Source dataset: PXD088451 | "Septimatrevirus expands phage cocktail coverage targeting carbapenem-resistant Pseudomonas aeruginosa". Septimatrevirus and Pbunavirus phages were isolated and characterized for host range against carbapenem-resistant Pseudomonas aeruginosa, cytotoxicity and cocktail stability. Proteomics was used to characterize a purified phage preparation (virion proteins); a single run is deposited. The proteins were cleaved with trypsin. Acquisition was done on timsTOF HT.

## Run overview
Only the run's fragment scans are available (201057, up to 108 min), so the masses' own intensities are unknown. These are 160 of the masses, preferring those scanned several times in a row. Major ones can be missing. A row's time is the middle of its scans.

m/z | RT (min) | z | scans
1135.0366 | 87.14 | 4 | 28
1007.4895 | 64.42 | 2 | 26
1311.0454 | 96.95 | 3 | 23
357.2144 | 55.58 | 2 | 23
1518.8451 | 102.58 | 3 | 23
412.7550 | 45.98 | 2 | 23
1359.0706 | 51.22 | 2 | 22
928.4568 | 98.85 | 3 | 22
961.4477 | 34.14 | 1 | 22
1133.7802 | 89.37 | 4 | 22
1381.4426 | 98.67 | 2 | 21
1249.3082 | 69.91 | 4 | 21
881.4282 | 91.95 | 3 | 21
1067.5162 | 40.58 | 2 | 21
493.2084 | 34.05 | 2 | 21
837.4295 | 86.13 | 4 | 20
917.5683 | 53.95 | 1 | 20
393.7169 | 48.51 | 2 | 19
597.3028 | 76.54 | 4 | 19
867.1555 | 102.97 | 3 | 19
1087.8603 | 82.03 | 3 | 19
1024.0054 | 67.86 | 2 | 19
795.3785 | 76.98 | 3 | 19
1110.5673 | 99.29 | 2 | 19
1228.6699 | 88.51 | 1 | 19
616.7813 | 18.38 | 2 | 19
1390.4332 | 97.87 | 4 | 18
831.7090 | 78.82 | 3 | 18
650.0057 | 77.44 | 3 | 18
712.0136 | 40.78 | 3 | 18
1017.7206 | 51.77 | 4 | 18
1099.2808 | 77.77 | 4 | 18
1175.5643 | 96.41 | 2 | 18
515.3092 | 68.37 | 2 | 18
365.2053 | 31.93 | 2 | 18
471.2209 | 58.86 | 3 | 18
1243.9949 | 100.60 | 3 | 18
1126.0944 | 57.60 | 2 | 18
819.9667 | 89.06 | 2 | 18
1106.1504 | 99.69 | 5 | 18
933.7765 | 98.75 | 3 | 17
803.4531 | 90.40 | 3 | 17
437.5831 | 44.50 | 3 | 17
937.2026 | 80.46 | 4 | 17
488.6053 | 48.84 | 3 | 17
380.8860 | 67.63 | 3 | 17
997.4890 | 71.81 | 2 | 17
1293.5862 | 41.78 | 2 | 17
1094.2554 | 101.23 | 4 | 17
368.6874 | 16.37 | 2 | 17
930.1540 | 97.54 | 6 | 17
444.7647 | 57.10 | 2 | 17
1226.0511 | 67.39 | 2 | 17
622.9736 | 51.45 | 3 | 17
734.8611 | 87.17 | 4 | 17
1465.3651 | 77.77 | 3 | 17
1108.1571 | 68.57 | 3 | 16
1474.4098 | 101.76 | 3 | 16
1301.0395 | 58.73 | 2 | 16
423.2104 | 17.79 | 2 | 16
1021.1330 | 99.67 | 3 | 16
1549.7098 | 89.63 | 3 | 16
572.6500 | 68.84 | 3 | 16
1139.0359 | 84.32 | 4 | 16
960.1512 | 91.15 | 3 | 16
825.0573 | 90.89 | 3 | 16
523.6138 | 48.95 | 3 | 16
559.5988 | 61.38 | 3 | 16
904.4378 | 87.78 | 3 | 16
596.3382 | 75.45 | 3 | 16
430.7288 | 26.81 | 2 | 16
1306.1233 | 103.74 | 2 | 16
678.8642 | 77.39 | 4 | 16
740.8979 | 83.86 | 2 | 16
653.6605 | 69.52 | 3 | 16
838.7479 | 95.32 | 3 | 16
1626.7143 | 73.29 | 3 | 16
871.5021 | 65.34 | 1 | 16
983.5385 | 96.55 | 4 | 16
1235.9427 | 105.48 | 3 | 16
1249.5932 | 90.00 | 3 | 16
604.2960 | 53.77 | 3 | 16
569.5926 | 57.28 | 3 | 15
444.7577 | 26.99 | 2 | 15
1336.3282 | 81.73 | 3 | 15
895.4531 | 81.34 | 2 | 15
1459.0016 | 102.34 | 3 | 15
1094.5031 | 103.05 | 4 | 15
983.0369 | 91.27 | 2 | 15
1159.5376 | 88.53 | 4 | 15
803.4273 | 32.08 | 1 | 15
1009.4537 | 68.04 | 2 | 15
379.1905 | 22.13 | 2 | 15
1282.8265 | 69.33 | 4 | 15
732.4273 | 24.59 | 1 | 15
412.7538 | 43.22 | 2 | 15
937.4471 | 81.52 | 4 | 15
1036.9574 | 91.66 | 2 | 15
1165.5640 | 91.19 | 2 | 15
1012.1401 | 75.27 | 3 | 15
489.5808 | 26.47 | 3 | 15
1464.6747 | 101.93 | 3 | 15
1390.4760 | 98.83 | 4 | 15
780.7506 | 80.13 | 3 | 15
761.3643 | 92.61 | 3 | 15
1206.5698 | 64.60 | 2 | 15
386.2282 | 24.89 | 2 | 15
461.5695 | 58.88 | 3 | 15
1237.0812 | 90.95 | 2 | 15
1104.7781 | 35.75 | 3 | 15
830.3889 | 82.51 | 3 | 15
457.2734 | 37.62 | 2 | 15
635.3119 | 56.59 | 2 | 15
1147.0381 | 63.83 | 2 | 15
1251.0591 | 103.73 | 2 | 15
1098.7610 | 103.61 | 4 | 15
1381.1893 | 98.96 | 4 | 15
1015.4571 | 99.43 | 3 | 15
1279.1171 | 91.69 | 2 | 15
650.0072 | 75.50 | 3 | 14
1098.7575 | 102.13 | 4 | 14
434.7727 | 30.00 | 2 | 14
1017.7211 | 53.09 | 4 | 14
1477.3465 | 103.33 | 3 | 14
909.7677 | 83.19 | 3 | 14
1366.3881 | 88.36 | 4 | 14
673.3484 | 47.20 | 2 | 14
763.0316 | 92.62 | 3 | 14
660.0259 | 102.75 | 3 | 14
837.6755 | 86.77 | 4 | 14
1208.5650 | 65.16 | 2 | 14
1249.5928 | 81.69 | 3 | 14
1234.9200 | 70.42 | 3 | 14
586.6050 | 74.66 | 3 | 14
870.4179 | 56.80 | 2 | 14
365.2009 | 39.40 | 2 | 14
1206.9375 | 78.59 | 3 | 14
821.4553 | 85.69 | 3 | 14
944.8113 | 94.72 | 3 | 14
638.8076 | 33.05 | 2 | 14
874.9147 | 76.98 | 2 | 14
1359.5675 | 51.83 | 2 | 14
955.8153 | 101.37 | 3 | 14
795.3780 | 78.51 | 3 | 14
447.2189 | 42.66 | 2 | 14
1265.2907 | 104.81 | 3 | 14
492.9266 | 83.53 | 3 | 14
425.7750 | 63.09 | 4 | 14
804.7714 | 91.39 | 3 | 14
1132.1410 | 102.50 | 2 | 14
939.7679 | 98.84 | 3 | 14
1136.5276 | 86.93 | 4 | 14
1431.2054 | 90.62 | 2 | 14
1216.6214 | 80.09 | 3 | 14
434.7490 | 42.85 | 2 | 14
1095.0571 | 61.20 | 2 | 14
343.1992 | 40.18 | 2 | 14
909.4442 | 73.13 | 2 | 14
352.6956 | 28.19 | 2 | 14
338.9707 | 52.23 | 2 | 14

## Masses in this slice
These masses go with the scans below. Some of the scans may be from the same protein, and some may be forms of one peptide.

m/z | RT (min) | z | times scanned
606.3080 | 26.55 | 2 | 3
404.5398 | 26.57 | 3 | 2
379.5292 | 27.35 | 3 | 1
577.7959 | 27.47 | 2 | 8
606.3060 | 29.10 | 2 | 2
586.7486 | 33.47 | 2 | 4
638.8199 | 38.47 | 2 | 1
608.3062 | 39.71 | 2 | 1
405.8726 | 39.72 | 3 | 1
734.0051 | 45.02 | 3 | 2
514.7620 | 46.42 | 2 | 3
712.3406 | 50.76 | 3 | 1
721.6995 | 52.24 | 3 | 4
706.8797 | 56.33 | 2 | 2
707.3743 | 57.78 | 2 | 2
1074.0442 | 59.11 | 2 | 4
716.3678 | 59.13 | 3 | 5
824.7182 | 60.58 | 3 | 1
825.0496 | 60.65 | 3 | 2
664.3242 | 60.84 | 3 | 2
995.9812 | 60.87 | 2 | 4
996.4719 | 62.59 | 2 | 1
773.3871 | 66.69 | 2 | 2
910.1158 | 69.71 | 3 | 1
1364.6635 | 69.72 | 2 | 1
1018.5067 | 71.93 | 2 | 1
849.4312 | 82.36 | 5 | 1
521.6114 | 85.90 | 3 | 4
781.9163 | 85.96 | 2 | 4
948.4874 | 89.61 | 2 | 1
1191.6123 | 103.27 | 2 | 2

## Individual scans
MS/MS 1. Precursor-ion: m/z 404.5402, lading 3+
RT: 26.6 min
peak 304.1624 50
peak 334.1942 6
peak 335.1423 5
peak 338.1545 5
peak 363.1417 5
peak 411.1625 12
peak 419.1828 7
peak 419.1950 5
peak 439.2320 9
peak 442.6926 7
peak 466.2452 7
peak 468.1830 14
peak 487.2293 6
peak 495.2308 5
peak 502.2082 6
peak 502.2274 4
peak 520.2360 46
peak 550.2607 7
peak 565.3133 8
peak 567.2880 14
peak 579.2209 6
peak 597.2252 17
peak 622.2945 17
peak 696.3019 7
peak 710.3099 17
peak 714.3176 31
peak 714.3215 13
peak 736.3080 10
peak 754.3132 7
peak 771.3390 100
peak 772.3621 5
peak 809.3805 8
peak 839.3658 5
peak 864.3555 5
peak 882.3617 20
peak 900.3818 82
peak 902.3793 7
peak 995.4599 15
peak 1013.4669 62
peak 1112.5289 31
Fragment ions: 304.1624 is y2 +ER, 520.2360 is y4 +TD, 714.3176 is y5 +H[+57.0215], 771.3390 is y6 +G, 900.3818 is y7 +E, 1013.4669 is y8 +L, 1112.5289 is y9 +V, 502.2274 is y4-H2O, 696.3019 is y5-H2O, 754.3132 is y6-NH3, 995.4599 is y8-H2O, 411.1625 is internal H[+57.0215]TD, 468.1830 is internal GH[+57.0215]TD
Call: VVLEGH[+57.0215]TDER, moderate

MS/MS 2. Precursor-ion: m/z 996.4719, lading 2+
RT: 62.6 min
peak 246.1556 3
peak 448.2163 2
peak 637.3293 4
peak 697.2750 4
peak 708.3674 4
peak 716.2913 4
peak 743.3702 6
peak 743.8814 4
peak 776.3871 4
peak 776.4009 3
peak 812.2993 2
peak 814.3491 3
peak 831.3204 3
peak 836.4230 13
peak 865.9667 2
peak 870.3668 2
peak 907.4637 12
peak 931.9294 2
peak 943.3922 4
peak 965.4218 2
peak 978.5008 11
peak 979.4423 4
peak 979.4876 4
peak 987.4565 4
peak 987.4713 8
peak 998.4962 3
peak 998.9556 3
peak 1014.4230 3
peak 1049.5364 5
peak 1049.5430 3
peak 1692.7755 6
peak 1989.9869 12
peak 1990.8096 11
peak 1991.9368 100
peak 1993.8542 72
Fragment ions: 246.1556 is y2 +AR, 637.3293 is y5 +DYL, 708.3674 is y6 +A, 836.4230 is y7 +Q, 907.4637 is y8 +A, 978.5008 is y9 +A, 1049.5364 is y10 +A, 1692.7755 is y16, 943.3922 is b9, 1014.4230 is b10 +A, 697.2750 is b7-H2O, 812.2993 is b8-H2O, 987.4565 is precursor-H2O²⁺, 1991.9368 is precursor
Call: EAVDN[+0.9840]NADLAAAQADYLAR, low or EAVDNN[+0.9840]ADLAAAQADYLAR, low

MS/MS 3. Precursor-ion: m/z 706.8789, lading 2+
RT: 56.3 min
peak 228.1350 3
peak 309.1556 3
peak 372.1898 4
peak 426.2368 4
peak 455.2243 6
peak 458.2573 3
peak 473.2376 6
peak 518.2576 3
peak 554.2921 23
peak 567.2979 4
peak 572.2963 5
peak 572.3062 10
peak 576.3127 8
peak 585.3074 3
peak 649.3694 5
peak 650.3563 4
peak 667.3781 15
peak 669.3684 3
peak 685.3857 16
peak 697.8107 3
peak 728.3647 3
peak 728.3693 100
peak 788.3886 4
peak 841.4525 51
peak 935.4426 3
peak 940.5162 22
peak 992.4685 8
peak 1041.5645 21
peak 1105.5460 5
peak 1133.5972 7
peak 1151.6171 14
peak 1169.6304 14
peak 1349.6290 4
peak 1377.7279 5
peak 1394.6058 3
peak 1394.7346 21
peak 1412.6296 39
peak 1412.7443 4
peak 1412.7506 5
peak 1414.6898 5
Fragment ions: 728.3693 is y6, 841.4525 is y7 +L, 940.5162 is y8 +V, 1041.5645 is y9 +T, 1169.6304 is y10 +Q, 585.3074 is y10²⁺, 372.1898 is b4, 473.2376 is b5 +T, 572.3062 is b6 +V, 685.3857 is b7 +L, 1151.6171 is y10-H2O, 576.3127 is y10-H2O²⁺, 669.3684 is y12-H2O²⁺, 455.2243 is b5-H2O, 554.2921 is b6-H2O, 667.3781 is b7-H2O, 1412.7506 is precursor, 228.1350 is internal VQ
Call: GSVQTVLPLNNDR, high

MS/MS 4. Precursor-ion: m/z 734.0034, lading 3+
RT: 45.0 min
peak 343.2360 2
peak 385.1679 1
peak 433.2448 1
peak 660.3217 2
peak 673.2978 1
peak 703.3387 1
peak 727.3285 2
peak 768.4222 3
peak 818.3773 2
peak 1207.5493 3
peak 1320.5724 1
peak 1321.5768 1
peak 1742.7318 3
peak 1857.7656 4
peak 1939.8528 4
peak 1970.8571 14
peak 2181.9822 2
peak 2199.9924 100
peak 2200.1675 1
Fragment ions: 818.3773 is y7, 1207.5493 is y10 +QNF, 1742.7318 is y15, 1857.7656 is y16 +D, 1970.8571 is y17 +L, 343.2360 is b3 +TKL, 660.3217 is b6 +DSD, 1939.8528 is b17, 2199.9924 is precursor
Call: TKLDSDFADQNFN[+0.9840]GNRDNK, high

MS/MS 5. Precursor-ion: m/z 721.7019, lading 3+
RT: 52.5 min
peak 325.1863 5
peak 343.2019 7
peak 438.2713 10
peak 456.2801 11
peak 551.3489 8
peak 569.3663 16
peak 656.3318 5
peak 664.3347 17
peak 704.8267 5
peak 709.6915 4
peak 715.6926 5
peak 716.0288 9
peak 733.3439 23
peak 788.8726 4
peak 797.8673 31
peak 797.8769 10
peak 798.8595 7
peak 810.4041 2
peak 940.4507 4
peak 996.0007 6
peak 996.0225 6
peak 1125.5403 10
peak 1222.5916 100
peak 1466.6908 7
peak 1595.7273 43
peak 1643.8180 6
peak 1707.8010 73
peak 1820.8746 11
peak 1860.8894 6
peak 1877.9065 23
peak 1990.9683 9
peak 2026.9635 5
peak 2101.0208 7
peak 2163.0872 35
Fragment ions: 1125.5403 is y10, 1222.5916 is y11 +P, 704.8267 is y13²⁺ +GE, 733.3439 is y14²⁺ +G, 797.8673 is y15²⁺ +E, 1707.8010 is y16 +I, 1820.8746 is y17 +L, 1877.9065 is y18 +G, 1990.9683 is y19 +L, 996.0007 is y19²⁺, 664.3347 is y19³⁺, 343.2019 is b4, 456.2801 is b5 +L, 569.3663 is b6 +I, 1860.8894 is y18-NH3, 325.1863 is b4-H2O, 438.2713 is b5-H2O, 551.3489 is b6-H2O, 715.6926 is precursor-H2O³⁺, 716.0288 is precursor-NH3³⁺, 2163.0872 is precursor
Call: ATLGLIEGGEPPPHM[+15.9949]ETQAAK, high

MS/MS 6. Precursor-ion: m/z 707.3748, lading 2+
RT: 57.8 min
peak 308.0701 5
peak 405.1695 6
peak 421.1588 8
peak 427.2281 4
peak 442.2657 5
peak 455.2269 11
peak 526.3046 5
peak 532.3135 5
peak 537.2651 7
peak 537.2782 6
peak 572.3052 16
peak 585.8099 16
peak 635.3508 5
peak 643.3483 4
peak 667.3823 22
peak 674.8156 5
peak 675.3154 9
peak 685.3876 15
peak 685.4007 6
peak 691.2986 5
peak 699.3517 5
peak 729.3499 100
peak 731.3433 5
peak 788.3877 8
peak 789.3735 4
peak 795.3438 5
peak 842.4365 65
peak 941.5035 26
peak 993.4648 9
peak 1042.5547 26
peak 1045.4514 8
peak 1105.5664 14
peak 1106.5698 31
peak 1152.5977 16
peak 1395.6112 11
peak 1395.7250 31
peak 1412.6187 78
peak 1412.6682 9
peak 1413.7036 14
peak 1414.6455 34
Against scan 3, this peptide measures about 0.99 Da heavier. Shared peaks include that scan's b6 and b7. Moved by the same mass, divided by the ion's charge: scan 3's y6 to 729.3499, y7 to 842.4365, y8 to 941.5035, y9 to 1042.5547, y10²⁺ to 585.8099.
Fragment ions: 405.1695 is y3 +N[+0.9840]DR, 729.3499 is y6 +PLN, 842.4365 is y7 +L, 941.5035 is y8 +V, 1042.5547 is y9 +T, 585.8099 is y10²⁺ +Q, 635.3508 is y11²⁺ +V, 572.3052 is b6, 685.3876 is b7 +L, 1152.5977 is y10-H2O, 455.2269 is b5-H2O, 667.3823 is b7-H2O, 1106.5698 is b11-H2O, 442.2657 is internal QTVL
Call: GSVQTVLPLNN[+0.9840]DR, moderate or GSVQTVLPLN[+0.9840]NDR, very low

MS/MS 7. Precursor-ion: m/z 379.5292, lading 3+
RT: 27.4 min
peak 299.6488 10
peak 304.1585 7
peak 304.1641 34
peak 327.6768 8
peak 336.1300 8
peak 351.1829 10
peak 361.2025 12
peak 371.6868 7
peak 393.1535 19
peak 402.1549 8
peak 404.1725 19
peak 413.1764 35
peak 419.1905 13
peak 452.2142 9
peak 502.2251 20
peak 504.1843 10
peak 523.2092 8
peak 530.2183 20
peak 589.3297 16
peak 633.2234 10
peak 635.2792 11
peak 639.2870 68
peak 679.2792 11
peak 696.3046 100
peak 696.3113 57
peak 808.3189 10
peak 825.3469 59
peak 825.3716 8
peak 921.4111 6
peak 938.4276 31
Fragment ions: 304.1641 is y2 +ER, 419.1905 is y3 +D, 502.2251 is y4 +T[-18.0106], 639.2870 is y5 +H, 696.3046 is y6 +G, 825.3469 is y7 +E, 413.1764 is y7²⁺, 938.4276 is y8 +L, 402.1549 is y3-NH3, 679.2792 is y6-NH3, 808.3189 is y7-NH3, 404.1725 is y7-H2O²⁺, 921.4111 is y8-NH3, 336.1300 is internal HT[-18.0106]D, 393.1535 is internal GHT[-18.0106]D
Call: VVLEGHT[-18.0106]DER, moderate or VVLEGHTD[-18.0106]ER, very low

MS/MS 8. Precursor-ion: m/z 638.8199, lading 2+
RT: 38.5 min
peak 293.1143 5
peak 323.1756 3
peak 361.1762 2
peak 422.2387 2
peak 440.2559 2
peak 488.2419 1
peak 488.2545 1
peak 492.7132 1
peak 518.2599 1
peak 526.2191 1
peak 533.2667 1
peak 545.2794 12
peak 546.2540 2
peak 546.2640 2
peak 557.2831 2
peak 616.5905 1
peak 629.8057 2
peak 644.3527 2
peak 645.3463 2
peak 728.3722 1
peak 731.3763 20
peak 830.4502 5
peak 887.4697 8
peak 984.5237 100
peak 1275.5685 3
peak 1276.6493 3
Fragment ions: 488.2545 is y5, 545.2794 is y6 +G, 644.3527 is y7 +V, 731.3763 is y8 +S, 830.4502 is y9 +V, 887.4697 is y10 +G, 984.5237 is y11 +P, 557.2831 is y12²⁺ +E, 293.1143 is b2 +YE, 546.2540 is b5 +PGV, 518.2599 is a5, 629.8057 is precursor-H2O²⁺
Call: YEPGVSVGGAGQR, very high

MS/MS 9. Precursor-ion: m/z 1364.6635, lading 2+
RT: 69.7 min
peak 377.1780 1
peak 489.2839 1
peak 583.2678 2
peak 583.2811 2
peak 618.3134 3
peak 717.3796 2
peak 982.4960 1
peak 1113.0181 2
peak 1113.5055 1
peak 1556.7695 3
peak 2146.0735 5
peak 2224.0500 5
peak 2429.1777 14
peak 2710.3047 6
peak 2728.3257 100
Fragment ions: 489.2839 is y4, 618.3134 is y5 +E, 717.3796 is y6 +V, 2146.0735 is y20, 2429.1777 is y23 +PDA, 583.2678 is b6, 2728.3257 is precursor
Call: DLAPDAPVTTQVSTDSNAEVVENSLR, low

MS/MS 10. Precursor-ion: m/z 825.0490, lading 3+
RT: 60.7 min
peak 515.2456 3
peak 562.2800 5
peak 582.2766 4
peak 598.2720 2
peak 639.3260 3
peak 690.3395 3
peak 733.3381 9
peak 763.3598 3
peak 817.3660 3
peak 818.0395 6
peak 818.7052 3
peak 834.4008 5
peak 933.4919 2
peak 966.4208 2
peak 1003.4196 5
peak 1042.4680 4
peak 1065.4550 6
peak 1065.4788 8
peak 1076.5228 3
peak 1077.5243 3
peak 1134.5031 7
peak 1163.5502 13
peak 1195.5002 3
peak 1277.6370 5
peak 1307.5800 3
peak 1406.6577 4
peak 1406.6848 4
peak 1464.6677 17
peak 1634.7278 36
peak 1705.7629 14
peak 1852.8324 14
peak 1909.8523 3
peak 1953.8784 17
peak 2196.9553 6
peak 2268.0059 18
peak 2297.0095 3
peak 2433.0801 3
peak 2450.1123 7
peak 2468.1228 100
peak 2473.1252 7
Fragment ions: 562.2800 is y4, 690.3395 is y5 +Q, 1065.4550 is y8 +C[+57.0215]SQ, 1307.5800 is y10 +IE, 1406.6577 is y11 +V, 966.4208 is b8, 1065.4788 is b9 +V, 1277.6370 is b11 +VI, 639.3260 is b11²⁺, 1406.6848 is b12 +E, 1909.8523 is b16, 2297.0095 is b19 +C[+57.0215]NI, 818.7052 is precursor-NH3³⁺
Call: EHLNEDDIVVIEC[+57.0215]SQQC[+57.0215]NIR at M+2, high

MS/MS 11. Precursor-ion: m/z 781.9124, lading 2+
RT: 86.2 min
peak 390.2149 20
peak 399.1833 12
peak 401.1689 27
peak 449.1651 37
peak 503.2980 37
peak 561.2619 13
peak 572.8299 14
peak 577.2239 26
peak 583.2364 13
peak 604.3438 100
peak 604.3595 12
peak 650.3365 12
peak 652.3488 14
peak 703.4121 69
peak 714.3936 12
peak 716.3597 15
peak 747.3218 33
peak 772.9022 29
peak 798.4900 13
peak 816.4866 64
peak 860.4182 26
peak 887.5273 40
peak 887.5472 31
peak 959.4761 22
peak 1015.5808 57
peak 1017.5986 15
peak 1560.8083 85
Fragment ions: 390.2149 is y3 +TNR, 503.2980 is y4 +L, 604.3438 is y5 +T, 703.4121 is y6 +V, 816.4866 is y7 +L, 887.5273 is y8 +A, 1015.5808 is y9 +Q, 401.1689 is b4, 747.3218 is b7 +FQA, 860.4182 is b8 +L, 959.4761 is b9 +V, 798.4900 is y7-H2O, 572.8299 is y10-H2O²⁺, 772.9022 is precursor-H2O²⁺, 449.1651 is internal DDAF
Call: VDDAFQALVTLTNR, very high

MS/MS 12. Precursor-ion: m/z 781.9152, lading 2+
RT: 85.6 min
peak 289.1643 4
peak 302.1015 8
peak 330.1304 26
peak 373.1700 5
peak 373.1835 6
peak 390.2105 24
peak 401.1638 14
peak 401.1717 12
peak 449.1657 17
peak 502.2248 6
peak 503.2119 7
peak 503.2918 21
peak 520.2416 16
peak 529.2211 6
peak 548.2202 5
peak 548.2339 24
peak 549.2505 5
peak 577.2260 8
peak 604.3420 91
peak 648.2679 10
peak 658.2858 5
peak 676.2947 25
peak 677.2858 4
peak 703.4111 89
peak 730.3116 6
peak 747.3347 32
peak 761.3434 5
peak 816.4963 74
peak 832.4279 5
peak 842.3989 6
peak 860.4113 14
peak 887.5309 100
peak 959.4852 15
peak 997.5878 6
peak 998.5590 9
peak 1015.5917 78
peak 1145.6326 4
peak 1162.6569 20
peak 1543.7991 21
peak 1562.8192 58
The same precursor as scan 11. The peaks in common include scan 11's b9, y3, y4, y5, y6, y7, y8 and y9.
Fragment ions: 289.1643 is y2 +NR, 390.2105 is y3 +T, 503.2918 is y4 +L, 604.3420 is y5 +T, 703.4111 is y6 +V, 816.4963 is y7 +L, 887.5309 is y8 +A, 1015.5917 is y9 +Q, 1162.6569 is y10 +F, 330.1304 is b3 +VDD, 401.1638 is b4 +A, 548.2339 is b5 +F, 676.2947 is b6 +Q, 747.3347 is b7 +A, 860.4113 is b8 +L, 959.4852 is b9 +V, 373.1835 is y3-NH3, 997.5878 is y9-H2O, 998.5590 is y9-NH3, 1145.6326 is y10-NH3, 658.2858 is b6-H2O, 730.3116 is b7-NH3, 842.3989 is b8-H2O, 373.1700 is a4, 520.2416 is a5, 1562.8192 is precursor, 302.1015 is internal DDA, 449.1657 is internal DDAF
Call: VDDAFQALVTLTNR, very high

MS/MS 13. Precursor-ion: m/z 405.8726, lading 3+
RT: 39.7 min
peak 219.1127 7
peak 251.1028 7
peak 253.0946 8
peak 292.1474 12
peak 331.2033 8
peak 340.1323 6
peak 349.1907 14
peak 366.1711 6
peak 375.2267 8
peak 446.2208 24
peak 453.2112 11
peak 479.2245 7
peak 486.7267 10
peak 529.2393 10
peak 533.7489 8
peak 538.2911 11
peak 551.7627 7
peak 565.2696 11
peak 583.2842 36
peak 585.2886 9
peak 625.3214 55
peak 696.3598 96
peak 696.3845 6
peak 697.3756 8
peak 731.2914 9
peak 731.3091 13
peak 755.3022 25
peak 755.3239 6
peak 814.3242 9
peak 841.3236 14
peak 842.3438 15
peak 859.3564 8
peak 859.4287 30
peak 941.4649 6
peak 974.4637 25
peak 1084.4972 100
Fragment ions: 331.2033 is y3 +SPK, 446.2208 is y4 +D, 583.2842 is y5 +H, 292.1474 is y5²⁺, 696.3598 is y6 +L, 859.4287 is y7 +Y, 974.4637 is y8 +D, 551.7627 is y9²⁺ +Q, 486.7267 is b8²⁺, 565.2696 is y5-H2O, 479.2245 is y8-NH3²⁺, 1084.4972 is y9-H2O, 253.0946 is internal HD, 453.2112 is internal LHDS, 529.2393 is internal DYLH
Call: LQDYLHDSPK, very high

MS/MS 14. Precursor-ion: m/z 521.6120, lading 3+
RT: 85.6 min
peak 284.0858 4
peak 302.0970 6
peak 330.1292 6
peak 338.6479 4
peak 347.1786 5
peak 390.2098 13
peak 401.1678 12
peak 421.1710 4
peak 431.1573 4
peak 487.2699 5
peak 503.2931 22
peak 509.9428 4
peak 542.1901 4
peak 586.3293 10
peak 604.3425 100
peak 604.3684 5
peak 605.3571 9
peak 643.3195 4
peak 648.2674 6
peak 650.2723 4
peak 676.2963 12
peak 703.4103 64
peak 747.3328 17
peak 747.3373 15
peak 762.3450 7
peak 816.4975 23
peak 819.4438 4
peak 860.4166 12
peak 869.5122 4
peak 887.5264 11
Same neutral mass as scan 12, at another charge and at about the same time. The peaks in common include that scan's b7, b8, y3, y4, y5, y6, y7 and y8.
Fragment ions: 390.2098 is y3 +TNR, 503.2931 is y4 +L, 604.3425 is y5 +T, 703.4103 is y6 +V, 816.4975 is y7 +L, 887.5264 is y8 +A, 330.1292 is b3 +VDD, 401.1678 is b4 +A, 676.2963 is b6 +FQ, 747.3328 is b7 +A, 860.4166 is b8 +L, 586.3293 is y5-H2O, 302.0970 is internal DDA
Call: VDDAFQALVTLTNR, very high

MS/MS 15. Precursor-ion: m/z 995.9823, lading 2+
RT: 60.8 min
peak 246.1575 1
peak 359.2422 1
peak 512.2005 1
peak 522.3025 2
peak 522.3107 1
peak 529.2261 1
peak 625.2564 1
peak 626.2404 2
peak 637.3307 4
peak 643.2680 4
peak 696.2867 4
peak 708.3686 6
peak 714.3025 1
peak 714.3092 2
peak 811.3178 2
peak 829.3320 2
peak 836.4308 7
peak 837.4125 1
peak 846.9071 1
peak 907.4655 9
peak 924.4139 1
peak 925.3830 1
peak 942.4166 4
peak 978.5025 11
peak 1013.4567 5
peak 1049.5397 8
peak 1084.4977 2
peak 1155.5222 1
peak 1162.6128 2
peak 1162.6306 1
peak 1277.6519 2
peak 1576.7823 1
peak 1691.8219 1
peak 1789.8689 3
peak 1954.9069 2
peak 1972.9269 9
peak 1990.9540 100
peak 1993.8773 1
Fragment ions: 246.1575 is y2 +AR, 359.2422 is y3 +L, 522.3025 is y4 +Y, 637.3307 is y5 +D, 708.3686 is y6 +A, 836.4308 is y7 +Q, 907.4655 is y8 +A, 978.5025 is y9 +A, 1049.5397 is y10 +A, 1162.6128 is y11 +L, 1277.6519 is y12 +D, 1576.7823 is y15 +NNA, 1691.8219 is y16 +D, 529.2261 is b5, 643.2680 is b6 +N, 714.3025 is b7 +A, 829.3320 is b8 +D, 942.4166 is b9 +L, 1013.4567 is b10 +A, 1084.4977 is b11 +A, 1155.5222 is b12 +A, 837.4125 is y16-H2O²⁺, 512.2005 is b5-NH3, 625.2564 is b6-H2O, 626.2404 is b6-NH3, 696.2867 is b7-H2O, 811.3178 is b8-H2O, 924.4139 is b9-H2O, 925.3830 is b9-NH3, 1990.9540 is precursor
Call: EAVDNNADLAAAQADYLAR, very high

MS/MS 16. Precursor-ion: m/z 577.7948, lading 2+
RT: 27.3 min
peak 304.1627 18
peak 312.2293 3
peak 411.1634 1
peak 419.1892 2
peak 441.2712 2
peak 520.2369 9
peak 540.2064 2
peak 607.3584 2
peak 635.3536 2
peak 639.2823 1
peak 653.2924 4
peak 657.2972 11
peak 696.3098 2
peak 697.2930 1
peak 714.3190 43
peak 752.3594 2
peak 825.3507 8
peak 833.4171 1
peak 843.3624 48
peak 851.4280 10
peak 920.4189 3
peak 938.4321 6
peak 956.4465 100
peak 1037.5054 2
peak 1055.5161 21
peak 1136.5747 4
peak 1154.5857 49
Fragment ions: 304.1627 is y2 +ER, 419.1892 is y3 +D, 520.2369 is y4 +T, 657.2972 is y5 +H, 714.3190 is y6 +G, 843.3624 is y7 +E, 956.4465 is y8 +L, 1055.5161 is y9 +V, 312.2293 is b3 +VVL, 441.2712 is b4 +E, 635.3536 is b6 +GH, 851.4280 is b8 +TD, 639.2823 is y5-H2O, 696.3098 is y6-H2O, 697.2930 is y6-NH3, 825.3507 is y7-H2O, 938.4321 is y8-H2O, 1037.5054 is y9-H2O, 833.4171 is b8-H2O, 607.3584 is a6, 1154.5857 is precursor, 411.1634 is internal GHTD
Call: VVLEGHTDER, very high

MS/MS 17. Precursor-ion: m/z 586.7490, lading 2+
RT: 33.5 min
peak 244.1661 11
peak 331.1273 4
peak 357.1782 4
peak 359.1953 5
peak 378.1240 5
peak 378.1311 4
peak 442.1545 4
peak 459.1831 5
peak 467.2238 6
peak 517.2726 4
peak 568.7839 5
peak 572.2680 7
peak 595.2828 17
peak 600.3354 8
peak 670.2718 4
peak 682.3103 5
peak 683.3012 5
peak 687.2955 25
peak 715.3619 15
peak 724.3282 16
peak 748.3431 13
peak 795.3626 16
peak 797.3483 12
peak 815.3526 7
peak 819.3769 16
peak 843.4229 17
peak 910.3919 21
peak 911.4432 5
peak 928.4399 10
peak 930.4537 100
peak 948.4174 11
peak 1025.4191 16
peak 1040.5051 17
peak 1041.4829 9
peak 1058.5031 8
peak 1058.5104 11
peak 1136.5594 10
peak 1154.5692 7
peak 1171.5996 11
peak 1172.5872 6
Fragment ions: 467.2238 is y3 +EYR, 595.2828 is y4 +Q, 724.3282 is y5 +E, 795.3626 is y6 +A, 910.3919 is y7 +D, 1025.4191 is y8 +D, 378.1311 is b3 +FDD
Call: FDDAEQEYR, very high
Probable co-eluting peptide: IQSQDQIDPK, 2+, precursor 586.30. Ions: 244.1661 is y2, 359.1953 is y3, 572.2680 is b5, 600.3354 is y5, 715.3619 is y6, 843.4229 is y7, 928.4399 is b8, 930.4537 is y8, 1058.5104 is y9

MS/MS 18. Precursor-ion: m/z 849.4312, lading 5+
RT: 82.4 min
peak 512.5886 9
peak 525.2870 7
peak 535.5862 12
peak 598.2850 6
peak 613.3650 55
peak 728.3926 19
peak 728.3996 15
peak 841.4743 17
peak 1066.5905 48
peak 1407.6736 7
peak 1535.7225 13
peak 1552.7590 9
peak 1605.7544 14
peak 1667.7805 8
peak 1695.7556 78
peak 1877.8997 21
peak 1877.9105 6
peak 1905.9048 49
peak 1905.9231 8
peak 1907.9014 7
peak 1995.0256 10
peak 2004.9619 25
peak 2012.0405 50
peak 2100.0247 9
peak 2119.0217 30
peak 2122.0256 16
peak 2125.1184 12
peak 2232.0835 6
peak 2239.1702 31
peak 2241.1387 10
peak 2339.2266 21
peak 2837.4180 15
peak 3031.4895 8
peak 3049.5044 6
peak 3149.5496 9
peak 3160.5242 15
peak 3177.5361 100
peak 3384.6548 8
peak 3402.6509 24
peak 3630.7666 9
Fragment ions: 613.3650 is y5, 728.3926 is y6 +D, 841.4743 is y7 +L, 1066.5905 is y9 +PQ, 2012.0405 is y17, 2125.1184 is y18 +I, 2239.1702 is y19 +N, 1407.6736 is b13, 1535.7225 is b14 +Q, 512.5886 is b14³⁺, 1695.7556 is b15 +C[+57.0215], 598.2850 is b16³⁺ +P, 1905.9048 is b17 +L, 2004.9619 is b18 +V, 2119.0217 is b19 +N, 2232.0835 is b20 +I, 3177.5361 is b28, 3402.6509 is b30 +PQ, 3630.7666 is b32 +LD, 525.2870 is y9-NH3²⁺, 1995.0256 is y17-NH3, 3031.4895 is b27-NH3, 3160.5242 is b28-NH3, 3384.6548 is b30-H2O, 1877.8997 is a17, 3149.5496 is a28
Call: LASEHLKPGC[+57.0215]QGEQC[+57.0215]PLVNIDTLKFPDEPQLDPIVER, high

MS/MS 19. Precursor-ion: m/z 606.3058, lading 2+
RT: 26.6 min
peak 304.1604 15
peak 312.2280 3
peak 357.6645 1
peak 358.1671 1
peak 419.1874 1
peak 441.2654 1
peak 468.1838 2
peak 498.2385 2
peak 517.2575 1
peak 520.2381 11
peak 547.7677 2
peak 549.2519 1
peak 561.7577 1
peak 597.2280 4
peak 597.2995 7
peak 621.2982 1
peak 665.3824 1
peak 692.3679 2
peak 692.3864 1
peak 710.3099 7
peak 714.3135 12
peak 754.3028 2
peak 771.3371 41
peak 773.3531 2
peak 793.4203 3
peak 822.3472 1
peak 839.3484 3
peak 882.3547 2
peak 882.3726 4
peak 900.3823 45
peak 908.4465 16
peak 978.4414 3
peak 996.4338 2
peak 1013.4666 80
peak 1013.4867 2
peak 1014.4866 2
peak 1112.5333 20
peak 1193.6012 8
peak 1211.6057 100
Compared with scan 16, the neutral mass is about 57.02 Da heavier. Shared peaks include scan 16's b3, b4, y2, y3 and y4. Moved by the same mass: scan 16's b6 to 692.3679, b8 to 908.4465, y5 to 714.3135, y6 to 771.3371, y7 to 900.3823.
Fragment ions: 304.1604 is y2 +ER, 419.1874 is y3 +D, 520.2381 is y4 +T, 714.3135 is y5 +H[+57.0215], 357.6645 is y5²⁺, 771.3371 is y6 +G, 900.3823 is y7 +E, 1013.4666 is y8 +L, 1112.5333 is y9 +V, 312.2280 is b3 +VVL, 441.2654 is b4 +E, 692.3679 is b6 +GH[+57.0215], 793.4203 is b7 +T, 908.4465 is b8 +D, 754.3028 is y6-NH3, 882.3726 is y7-H2O, 996.4338 is y8-NH3, 498.2385 is y8-H2O²⁺, 547.7677 is y9-H2O²⁺, 597.2995 is precursor-H2O²⁺, 1211.6057 is precursor, 468.1838 is internal GH[+57.0215]TD
Call: VVLEGH[+57.0215]TDER, high

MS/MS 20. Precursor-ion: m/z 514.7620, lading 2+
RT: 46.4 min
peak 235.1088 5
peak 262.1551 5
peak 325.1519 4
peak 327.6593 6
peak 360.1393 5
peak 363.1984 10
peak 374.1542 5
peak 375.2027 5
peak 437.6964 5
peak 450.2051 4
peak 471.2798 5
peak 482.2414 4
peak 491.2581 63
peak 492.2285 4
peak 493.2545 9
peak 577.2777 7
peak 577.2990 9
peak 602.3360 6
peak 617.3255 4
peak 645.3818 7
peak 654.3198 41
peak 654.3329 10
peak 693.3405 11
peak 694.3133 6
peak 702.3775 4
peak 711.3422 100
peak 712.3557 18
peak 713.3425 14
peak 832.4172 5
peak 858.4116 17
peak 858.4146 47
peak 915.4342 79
Fragment ions: 363.1984 is y3 +TSR, 491.2581 is y4 +Q, 654.3198 is y5 +Y, 711.3422 is y6 +G, 858.4116 is y7 +F, 915.4342 is y8 +G, 375.2027 is b4, 694.3133 is y6-NH3
Call: LGFGYQTSR, very high

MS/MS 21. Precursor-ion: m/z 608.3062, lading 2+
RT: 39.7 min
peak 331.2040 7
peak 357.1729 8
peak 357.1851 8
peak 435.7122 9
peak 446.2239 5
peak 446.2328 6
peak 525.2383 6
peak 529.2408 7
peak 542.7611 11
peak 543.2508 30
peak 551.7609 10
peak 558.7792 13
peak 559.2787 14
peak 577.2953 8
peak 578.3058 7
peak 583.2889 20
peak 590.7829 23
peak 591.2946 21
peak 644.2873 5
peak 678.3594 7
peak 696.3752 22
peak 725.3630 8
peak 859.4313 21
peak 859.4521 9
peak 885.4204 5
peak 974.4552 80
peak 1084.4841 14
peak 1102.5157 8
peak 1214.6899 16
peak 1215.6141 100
The same neutral mass as scan 13, at another charge and at about the same time. The peaks in common include that scan's y3, y4, y5, y6, y7, y8 and y9²⁺.
Fragment ions: 331.2040 is y3 +SPK, 446.2239 is y4 +D, 583.2889 is y5 +H, 696.3752 is y6 +L, 859.4313 is y7 +Y, 974.4552 is y8 +D, 1102.5157 is y9 +Q, 551.7609 is y9²⁺, 357.1729 is b3 +LQD, 885.4204 is b7, 678.3594 is y6-H2O, 1084.4841 is y9-H2O, 542.7611 is y9-H2O²⁺, 543.2508 is y9-NH3²⁺, 529.2408 is internal DYLH
Call: LQDYLHDSPK, very high

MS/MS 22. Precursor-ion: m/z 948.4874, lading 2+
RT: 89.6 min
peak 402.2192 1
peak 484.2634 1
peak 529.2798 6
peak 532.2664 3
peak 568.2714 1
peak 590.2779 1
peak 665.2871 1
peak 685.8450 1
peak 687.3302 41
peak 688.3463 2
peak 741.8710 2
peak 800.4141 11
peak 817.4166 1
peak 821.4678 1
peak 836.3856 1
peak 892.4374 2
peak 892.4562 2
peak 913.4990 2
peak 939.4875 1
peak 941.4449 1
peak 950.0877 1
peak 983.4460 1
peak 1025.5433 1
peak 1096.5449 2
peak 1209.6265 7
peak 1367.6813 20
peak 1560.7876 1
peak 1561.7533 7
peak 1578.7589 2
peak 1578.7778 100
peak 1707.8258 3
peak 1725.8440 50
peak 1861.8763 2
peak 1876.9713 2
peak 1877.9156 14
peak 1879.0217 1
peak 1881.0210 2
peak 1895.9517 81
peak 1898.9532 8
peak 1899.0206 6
Fragment ions: 402.2192 is y3 +FVH, 590.2779 is y5 +GM, 687.3302 is y6 +P, 800.4141 is y7 +L, 913.4990 is y8 +L, 1367.6813 is y12, 1578.7778 is y14 +PN, 1725.8440 is y15 +F, 529.2798 is b5, 1096.5449 is b10, 1209.6265 is b11 +L, 1561.7533 is y14-NH3, 1707.8258 is y15-H2O, 1895.9517 is precursor, 568.2714 is internal PNNEL
Call: AVFPNPNNELLPGMFVH, very high

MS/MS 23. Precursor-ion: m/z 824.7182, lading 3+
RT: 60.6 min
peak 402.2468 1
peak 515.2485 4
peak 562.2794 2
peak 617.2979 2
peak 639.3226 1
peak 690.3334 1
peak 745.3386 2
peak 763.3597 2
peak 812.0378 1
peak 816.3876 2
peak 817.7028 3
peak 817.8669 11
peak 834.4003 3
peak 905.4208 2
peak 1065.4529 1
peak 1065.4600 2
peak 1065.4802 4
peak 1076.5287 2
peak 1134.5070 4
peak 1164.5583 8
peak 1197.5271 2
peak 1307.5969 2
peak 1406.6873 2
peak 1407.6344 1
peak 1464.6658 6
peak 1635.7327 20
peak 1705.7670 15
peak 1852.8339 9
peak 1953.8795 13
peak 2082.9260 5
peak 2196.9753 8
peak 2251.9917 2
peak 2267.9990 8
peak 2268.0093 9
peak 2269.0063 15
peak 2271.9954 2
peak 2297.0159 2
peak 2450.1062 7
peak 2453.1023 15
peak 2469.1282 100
Fragment ions: 402.2468 is y3 +NIR, 562.2794 is y4 +C[+57.0215], 690.3334 is y5 +Q, 905.4208 is y7 +SQ, 1065.4600 is y8 +C[+57.0215], 1307.5969 is y10 +IE, 1065.4802 is b9, 1164.5583 is b10 +V, 639.3226 is b11²⁺ +I, 1406.6873 is b12 +E, 2297.0159 is b19, 1635.7327 is b14-H2O
Call: EHLNEDDIVVIEC[+57.0215]SQQC[+57.0215]NIR at M+1, high

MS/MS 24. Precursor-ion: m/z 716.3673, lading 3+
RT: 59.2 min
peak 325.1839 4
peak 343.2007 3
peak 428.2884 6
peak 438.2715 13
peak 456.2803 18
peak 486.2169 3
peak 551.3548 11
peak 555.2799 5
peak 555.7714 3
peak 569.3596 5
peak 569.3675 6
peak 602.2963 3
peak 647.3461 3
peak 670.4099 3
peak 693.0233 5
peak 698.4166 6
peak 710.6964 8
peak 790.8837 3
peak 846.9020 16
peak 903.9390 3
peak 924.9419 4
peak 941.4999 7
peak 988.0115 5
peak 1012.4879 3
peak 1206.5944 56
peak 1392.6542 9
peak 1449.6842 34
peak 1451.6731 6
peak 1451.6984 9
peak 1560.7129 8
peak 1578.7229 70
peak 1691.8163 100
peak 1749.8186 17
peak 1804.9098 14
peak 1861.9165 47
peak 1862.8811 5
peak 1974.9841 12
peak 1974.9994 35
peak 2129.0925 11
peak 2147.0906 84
Compared with scan 5, this peptide measures about 16.00 Da lighter. The peaks in common include that scan's b4, b5 and b6. Moved by the same mass: scan 5's y11 to 1206.5944, y16 to 1691.8163, y17 to 1804.9098, y18 to 1861.9165, y19 to 1974.9994.
Fragment ions: 647.3461 is y6, 1012.4879 is y9 +PHM, 555.2799 is y10²⁺ +P, 1206.5944 is y11 +P, 1392.6542 is y13 +GE, 1449.6842 is y14 +G, 1578.7229 is y15 +E, 1691.8163 is y16 +I, 1804.9098 is y17 +L, 1861.9165 is y18 +G, 1974.9994 is y19 +L, 988.0115 is y19²⁺, 343.2007 is b4, 456.2803 is b5 +L, 569.3675 is b6 +I, 698.4166 is b7 +E, 941.4999 is b10 +GGE, 1560.7129 is y15-H2O, 325.1839 is b4-H2O, 438.2715 is b5-H2O, 551.3548 is b6-H2O, 428.2884 is a5, 710.6964 is precursor-NH3³⁺, 2147.0906 is precursor
Call: ATLGLIEGGEPPPHMETQAAK, very high

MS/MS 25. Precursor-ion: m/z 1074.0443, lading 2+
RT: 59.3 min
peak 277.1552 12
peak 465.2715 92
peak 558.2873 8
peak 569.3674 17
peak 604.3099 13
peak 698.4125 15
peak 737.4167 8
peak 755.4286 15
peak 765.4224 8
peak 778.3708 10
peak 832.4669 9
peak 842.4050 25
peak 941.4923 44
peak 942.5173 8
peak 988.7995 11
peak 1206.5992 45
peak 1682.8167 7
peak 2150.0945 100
Same neutral mass as scan 24, in a different charge state and at about the same time. Recurring here: that scan's b6, b7, b10 and y11.
Fragment ions: 778.3708 is y7, 1206.5992 is y11, 569.3674 is b6, 698.4125 is b7 +E, 755.4286 is b8 +G, 941.4923 is b10 +GE, 737.4167 is b8-H2O
Call: ATLGLIEGGEPPPHMETQAAK, high

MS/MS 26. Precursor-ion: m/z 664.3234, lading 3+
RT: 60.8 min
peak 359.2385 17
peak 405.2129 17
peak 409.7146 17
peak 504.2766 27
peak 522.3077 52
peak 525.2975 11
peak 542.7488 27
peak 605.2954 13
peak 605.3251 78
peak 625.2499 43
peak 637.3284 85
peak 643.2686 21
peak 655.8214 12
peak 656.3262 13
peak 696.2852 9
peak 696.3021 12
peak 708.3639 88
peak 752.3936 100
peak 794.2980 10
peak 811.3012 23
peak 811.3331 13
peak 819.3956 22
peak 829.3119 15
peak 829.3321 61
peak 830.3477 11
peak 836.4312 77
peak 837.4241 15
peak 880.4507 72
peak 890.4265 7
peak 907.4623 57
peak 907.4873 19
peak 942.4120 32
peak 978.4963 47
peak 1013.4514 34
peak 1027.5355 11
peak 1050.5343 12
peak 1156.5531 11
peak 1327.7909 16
The same neutral mass as scan 15, at another charge and at about the same time. Recurring here: scan 15's b10, y3, y4, y5, y6, y7, y8 and y9.
Fragment ions: 359.2385 is y3 +LAR, 522.3077 is y4 +Y, 637.3284 is y5 +D, 708.3639 is y6 +A, 836.4312 is y7 +Q, 907.4623 is y8 +A, 978.4963 is y9 +A, 643.2686 is b6, 829.3321 is b8 +AD, 942.4120 is b9 +L, 1013.4514 is b10 +A, 819.3956 is y7-NH3, 409.7146 is y7-H2O²⁺, 890.4265 is y8-NH3, 625.2499 is b6-H2O, 696.3021 is b7-H2O, 811.3331 is b8-H2O
Call: EAVDNNADLAAAQADYLAR, very high
Probable co-eluting peptide: ATEFQFTVTER, 2+, precursor 664.83. Ions: 504.2766 is y4, 605.3251 is y5, 752.3936 is y6, 880.4507 is y7, 1156.5531 is y9

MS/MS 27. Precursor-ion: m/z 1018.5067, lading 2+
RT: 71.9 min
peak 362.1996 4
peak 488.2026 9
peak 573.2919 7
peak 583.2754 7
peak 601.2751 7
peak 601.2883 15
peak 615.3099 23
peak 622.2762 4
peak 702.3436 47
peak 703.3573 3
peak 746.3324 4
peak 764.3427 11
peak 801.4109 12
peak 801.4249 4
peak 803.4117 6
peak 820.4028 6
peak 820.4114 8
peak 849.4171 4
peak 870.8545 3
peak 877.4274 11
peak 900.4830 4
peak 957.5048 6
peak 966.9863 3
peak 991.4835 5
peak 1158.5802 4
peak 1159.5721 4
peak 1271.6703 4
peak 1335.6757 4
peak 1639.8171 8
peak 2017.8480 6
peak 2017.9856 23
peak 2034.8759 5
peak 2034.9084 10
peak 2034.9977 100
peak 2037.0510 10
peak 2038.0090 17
Fragment ions: -
Call: unassigned
A peptide near this m/z would explain some peaks: AATDEIYINSGVVSPDEVR, 2+, precursor 1018.01. Ions: 488.2026 is b5, 615.3099 is y5, 702.3436 is y6, 764.3427 is b7, 801.4109 is y7, 877.4274 is b8, 900.4830 is y8, 957.5048 is y9, 1158.5802 is y11

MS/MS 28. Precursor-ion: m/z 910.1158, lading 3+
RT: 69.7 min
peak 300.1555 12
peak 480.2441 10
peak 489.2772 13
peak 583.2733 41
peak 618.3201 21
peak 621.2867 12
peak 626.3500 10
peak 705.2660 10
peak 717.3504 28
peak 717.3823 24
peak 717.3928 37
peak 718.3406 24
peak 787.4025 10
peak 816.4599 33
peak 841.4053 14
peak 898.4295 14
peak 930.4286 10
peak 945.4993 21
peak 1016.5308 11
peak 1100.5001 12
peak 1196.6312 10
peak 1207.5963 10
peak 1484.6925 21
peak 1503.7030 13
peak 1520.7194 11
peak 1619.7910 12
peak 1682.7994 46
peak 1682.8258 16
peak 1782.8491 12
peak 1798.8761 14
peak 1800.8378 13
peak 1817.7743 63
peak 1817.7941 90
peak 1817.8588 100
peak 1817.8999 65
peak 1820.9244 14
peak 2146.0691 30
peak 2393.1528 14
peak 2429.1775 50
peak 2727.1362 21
Fragment ions: 489.2772 is y4, 618.3201 is y5 +E, 717.3928 is y6 +V, 816.4599 is y7 +V, 945.4993 is y8 +E, 1016.5308 is y9 +A, 717.3504 is y13²⁺, 1520.7194 is y14 +S, 1619.7910 is y15 +V, 2146.0691 is y20, 2429.1775 is y23 +PDA, 300.1555 is b3 +DLA, 583.2733 is b6 +PDA, 1503.7030 is y14-NH3, 480.2441 is internal PDAPV, 626.3500 is internal PVTTQV
Call: DLAPDAPVTTQVSTDSNAEVVENSLR, high

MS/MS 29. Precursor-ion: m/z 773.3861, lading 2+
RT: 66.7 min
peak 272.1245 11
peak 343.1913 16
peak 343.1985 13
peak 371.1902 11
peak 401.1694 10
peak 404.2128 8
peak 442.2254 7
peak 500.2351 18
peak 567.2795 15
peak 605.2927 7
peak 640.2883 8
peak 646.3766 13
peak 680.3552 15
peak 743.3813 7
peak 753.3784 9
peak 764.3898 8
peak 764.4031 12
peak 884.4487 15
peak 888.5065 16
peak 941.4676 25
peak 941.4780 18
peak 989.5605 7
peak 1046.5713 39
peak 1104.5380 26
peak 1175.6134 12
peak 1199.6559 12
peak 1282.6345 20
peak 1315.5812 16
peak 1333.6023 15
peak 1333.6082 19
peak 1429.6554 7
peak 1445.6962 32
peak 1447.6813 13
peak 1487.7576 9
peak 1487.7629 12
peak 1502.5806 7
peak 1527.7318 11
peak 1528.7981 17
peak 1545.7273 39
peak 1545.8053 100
Fragment ions: 404.2128 is y3 +EQK, 567.2795 is y4 +Y, 680.3552 is y5 +L, 884.4487 is y7 +GF, 941.4676 is y8 +G, 1104.5380 is y9 +Y, 1333.6082 is y11 +NN[+0.9840], 442.2254 is b4, 605.2927 is b5 +Y, 1315.5812 is y11-H2O, 1429.6554 is y12-NH3, 764.3898 is precursor-H2O²⁺
Call: VLNN[+0.9840]YGGFLYEQK, moderate or VLN[+0.9840]NYGGFLYEQK, very low

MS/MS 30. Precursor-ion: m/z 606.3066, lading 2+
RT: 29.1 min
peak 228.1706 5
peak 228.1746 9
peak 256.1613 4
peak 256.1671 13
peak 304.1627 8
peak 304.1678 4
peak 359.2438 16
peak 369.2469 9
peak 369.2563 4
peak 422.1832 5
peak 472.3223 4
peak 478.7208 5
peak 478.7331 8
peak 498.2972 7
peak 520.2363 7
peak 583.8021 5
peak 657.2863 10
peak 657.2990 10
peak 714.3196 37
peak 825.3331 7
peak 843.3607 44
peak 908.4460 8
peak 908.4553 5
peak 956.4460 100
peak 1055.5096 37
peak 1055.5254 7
The same precursor as scan 19, but 3 min later. A modification may sit on another residue here, which would move the fragments between the two sites. Shared peaks include that scan's b8, y2 and y4.
Fragment ions: 304.1627 is y2 +ER, 520.2363 is y4 +TD, 657.2990 is y5 +H, 714.3196 is y6 +G, 843.3607 is y7 +E, 422.1832 is y7²⁺, 956.4460 is y8 +L, 478.7208 is y8²⁺, 1055.5096 is y9 +V, 256.1671 is b2 +[+57.0215]-VV, 369.2469 is b3 +L, 498.2972 is b4 +E, 908.4460 is b8, 825.3331 is y7-H2O, 228.1706 is a2
Call: [+57.0215]-VVLEGHTDER, moderate

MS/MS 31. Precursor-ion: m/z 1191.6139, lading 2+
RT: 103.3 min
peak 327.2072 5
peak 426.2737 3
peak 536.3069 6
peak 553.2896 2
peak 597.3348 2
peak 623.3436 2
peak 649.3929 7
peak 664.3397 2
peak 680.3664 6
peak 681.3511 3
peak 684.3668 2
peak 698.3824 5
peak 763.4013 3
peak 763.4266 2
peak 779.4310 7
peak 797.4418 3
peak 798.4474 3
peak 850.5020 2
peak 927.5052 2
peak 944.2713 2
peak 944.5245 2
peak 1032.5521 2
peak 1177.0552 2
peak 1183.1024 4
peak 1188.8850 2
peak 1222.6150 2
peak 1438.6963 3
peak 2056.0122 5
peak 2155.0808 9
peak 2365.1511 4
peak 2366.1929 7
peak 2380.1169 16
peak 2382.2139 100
Fragment ions: 536.3069 is y4, 649.3929 is y5 +L, 1222.6150 is y10, 1438.6963 is y12 +SE, 2056.0122 is y18, 2155.0808 is y19 +V, 327.2072 is b3 +INV, 426.2737 is b4 +V, 597.3348 is b6 +GN, 698.3824 is b7 +T, 944.5245 is b9 +VF, 680.3664 is b7-H2O, 681.3511 is b7-NH3, 1183.1024 is precursor-NH3²⁺, 2382.2139 is precursor
Call: INVVGNTVFSEEDLTDLFELK, very high

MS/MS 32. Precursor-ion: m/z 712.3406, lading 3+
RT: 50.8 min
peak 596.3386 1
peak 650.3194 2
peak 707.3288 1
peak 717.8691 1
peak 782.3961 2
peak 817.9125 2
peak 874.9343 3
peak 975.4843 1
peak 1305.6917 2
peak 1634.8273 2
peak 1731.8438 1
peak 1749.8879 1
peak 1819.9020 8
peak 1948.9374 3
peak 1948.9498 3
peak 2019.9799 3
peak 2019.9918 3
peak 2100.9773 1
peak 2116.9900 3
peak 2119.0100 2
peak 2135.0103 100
Fragment ions: 1305.6917 is y11, 717.8691 is y12²⁺ +E, 782.3961 is y13²⁺ +E, 1634.8273 is y14 +A, 817.9125 is y14²⁺, 874.9343 is y15²⁺ +N, 1819.9020 is y16 +A, 1948.9374 is y17 +E, 650.3194 is y17³⁺, 2019.9799 is y18 +A, 1731.8438 is y15-NH3, 2135.0103 is precursor
Call: DAEANAEEDRKFEELAAAR, high

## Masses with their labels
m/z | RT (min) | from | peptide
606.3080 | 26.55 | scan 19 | VVLEGH[+57.0215]TDER
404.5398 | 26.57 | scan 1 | VVLEGH[+57.0215]TDER (uncertain)
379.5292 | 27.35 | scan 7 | VVLEGHT[-18.0106]DER (site uncertain)
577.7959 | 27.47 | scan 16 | VVLEGHTDER
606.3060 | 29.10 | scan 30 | [+57.0215]-VVLEGHTDER (uncertain)
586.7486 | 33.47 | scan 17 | FDDAEQEYR
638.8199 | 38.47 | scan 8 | YEPGVSVGGAGQR
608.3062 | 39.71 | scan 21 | LQDYLHDSPK
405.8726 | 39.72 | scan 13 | LQDYLHDSPK
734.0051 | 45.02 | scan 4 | TKLDSDFADQNFN[+0.9840]GNRDNK
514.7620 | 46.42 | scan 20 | LGFGYQTSR
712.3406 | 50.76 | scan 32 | DAEANAEEDRKFEELAAAR
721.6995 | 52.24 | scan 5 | ATLGLIEGGEPPPHM[+15.9949]ETQAAK
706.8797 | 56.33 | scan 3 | GSVQTVLPLNNDR
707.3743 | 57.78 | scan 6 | GSVQTVLPLNN[+0.9840]DR (site uncertain)
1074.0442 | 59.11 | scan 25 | ATLGLIEGGEPPPHMETQAAK
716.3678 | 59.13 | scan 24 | ATLGLIEGGEPPPHMETQAAK
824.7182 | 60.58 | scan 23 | EHLNEDDIVVIEC[+57.0215]SQQC[+57.0215]NIR at M+1
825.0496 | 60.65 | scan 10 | EHLNEDDIVVIEC[+57.0215]SQQC[+57.0215]NIR at M+2
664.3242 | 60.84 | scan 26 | EAVDNNADLAAAQADYLAR
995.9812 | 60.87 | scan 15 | EAVDNNADLAAAQADYLAR
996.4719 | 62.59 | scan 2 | EAVDN[+0.9840]NADLAAAQADYLAR (site uncertain)
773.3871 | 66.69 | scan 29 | VLNN[+0.9840]YGGFLYEQK (site uncertain)
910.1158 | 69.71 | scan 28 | DLAPDAPVTTQVSTDSNAEVVENSLR
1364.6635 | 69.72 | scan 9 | DLAPDAPVTTQVSTDSNAEVVENSLR (uncertain)
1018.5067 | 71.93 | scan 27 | unknown
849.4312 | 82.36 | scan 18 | LASEHLKPGC[+57.0215]QGEQC[+57.0215]PLVNIDTLKFPDEPQLDPIVER
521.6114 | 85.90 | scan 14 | VDDAFQALVTLTNR
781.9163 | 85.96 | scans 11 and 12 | VDDAFQALVTLTNR
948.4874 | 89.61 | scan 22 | AVFPNPNNELLPGMFVH
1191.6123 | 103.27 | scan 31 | INVVGNTVFSEEDLTDLFELK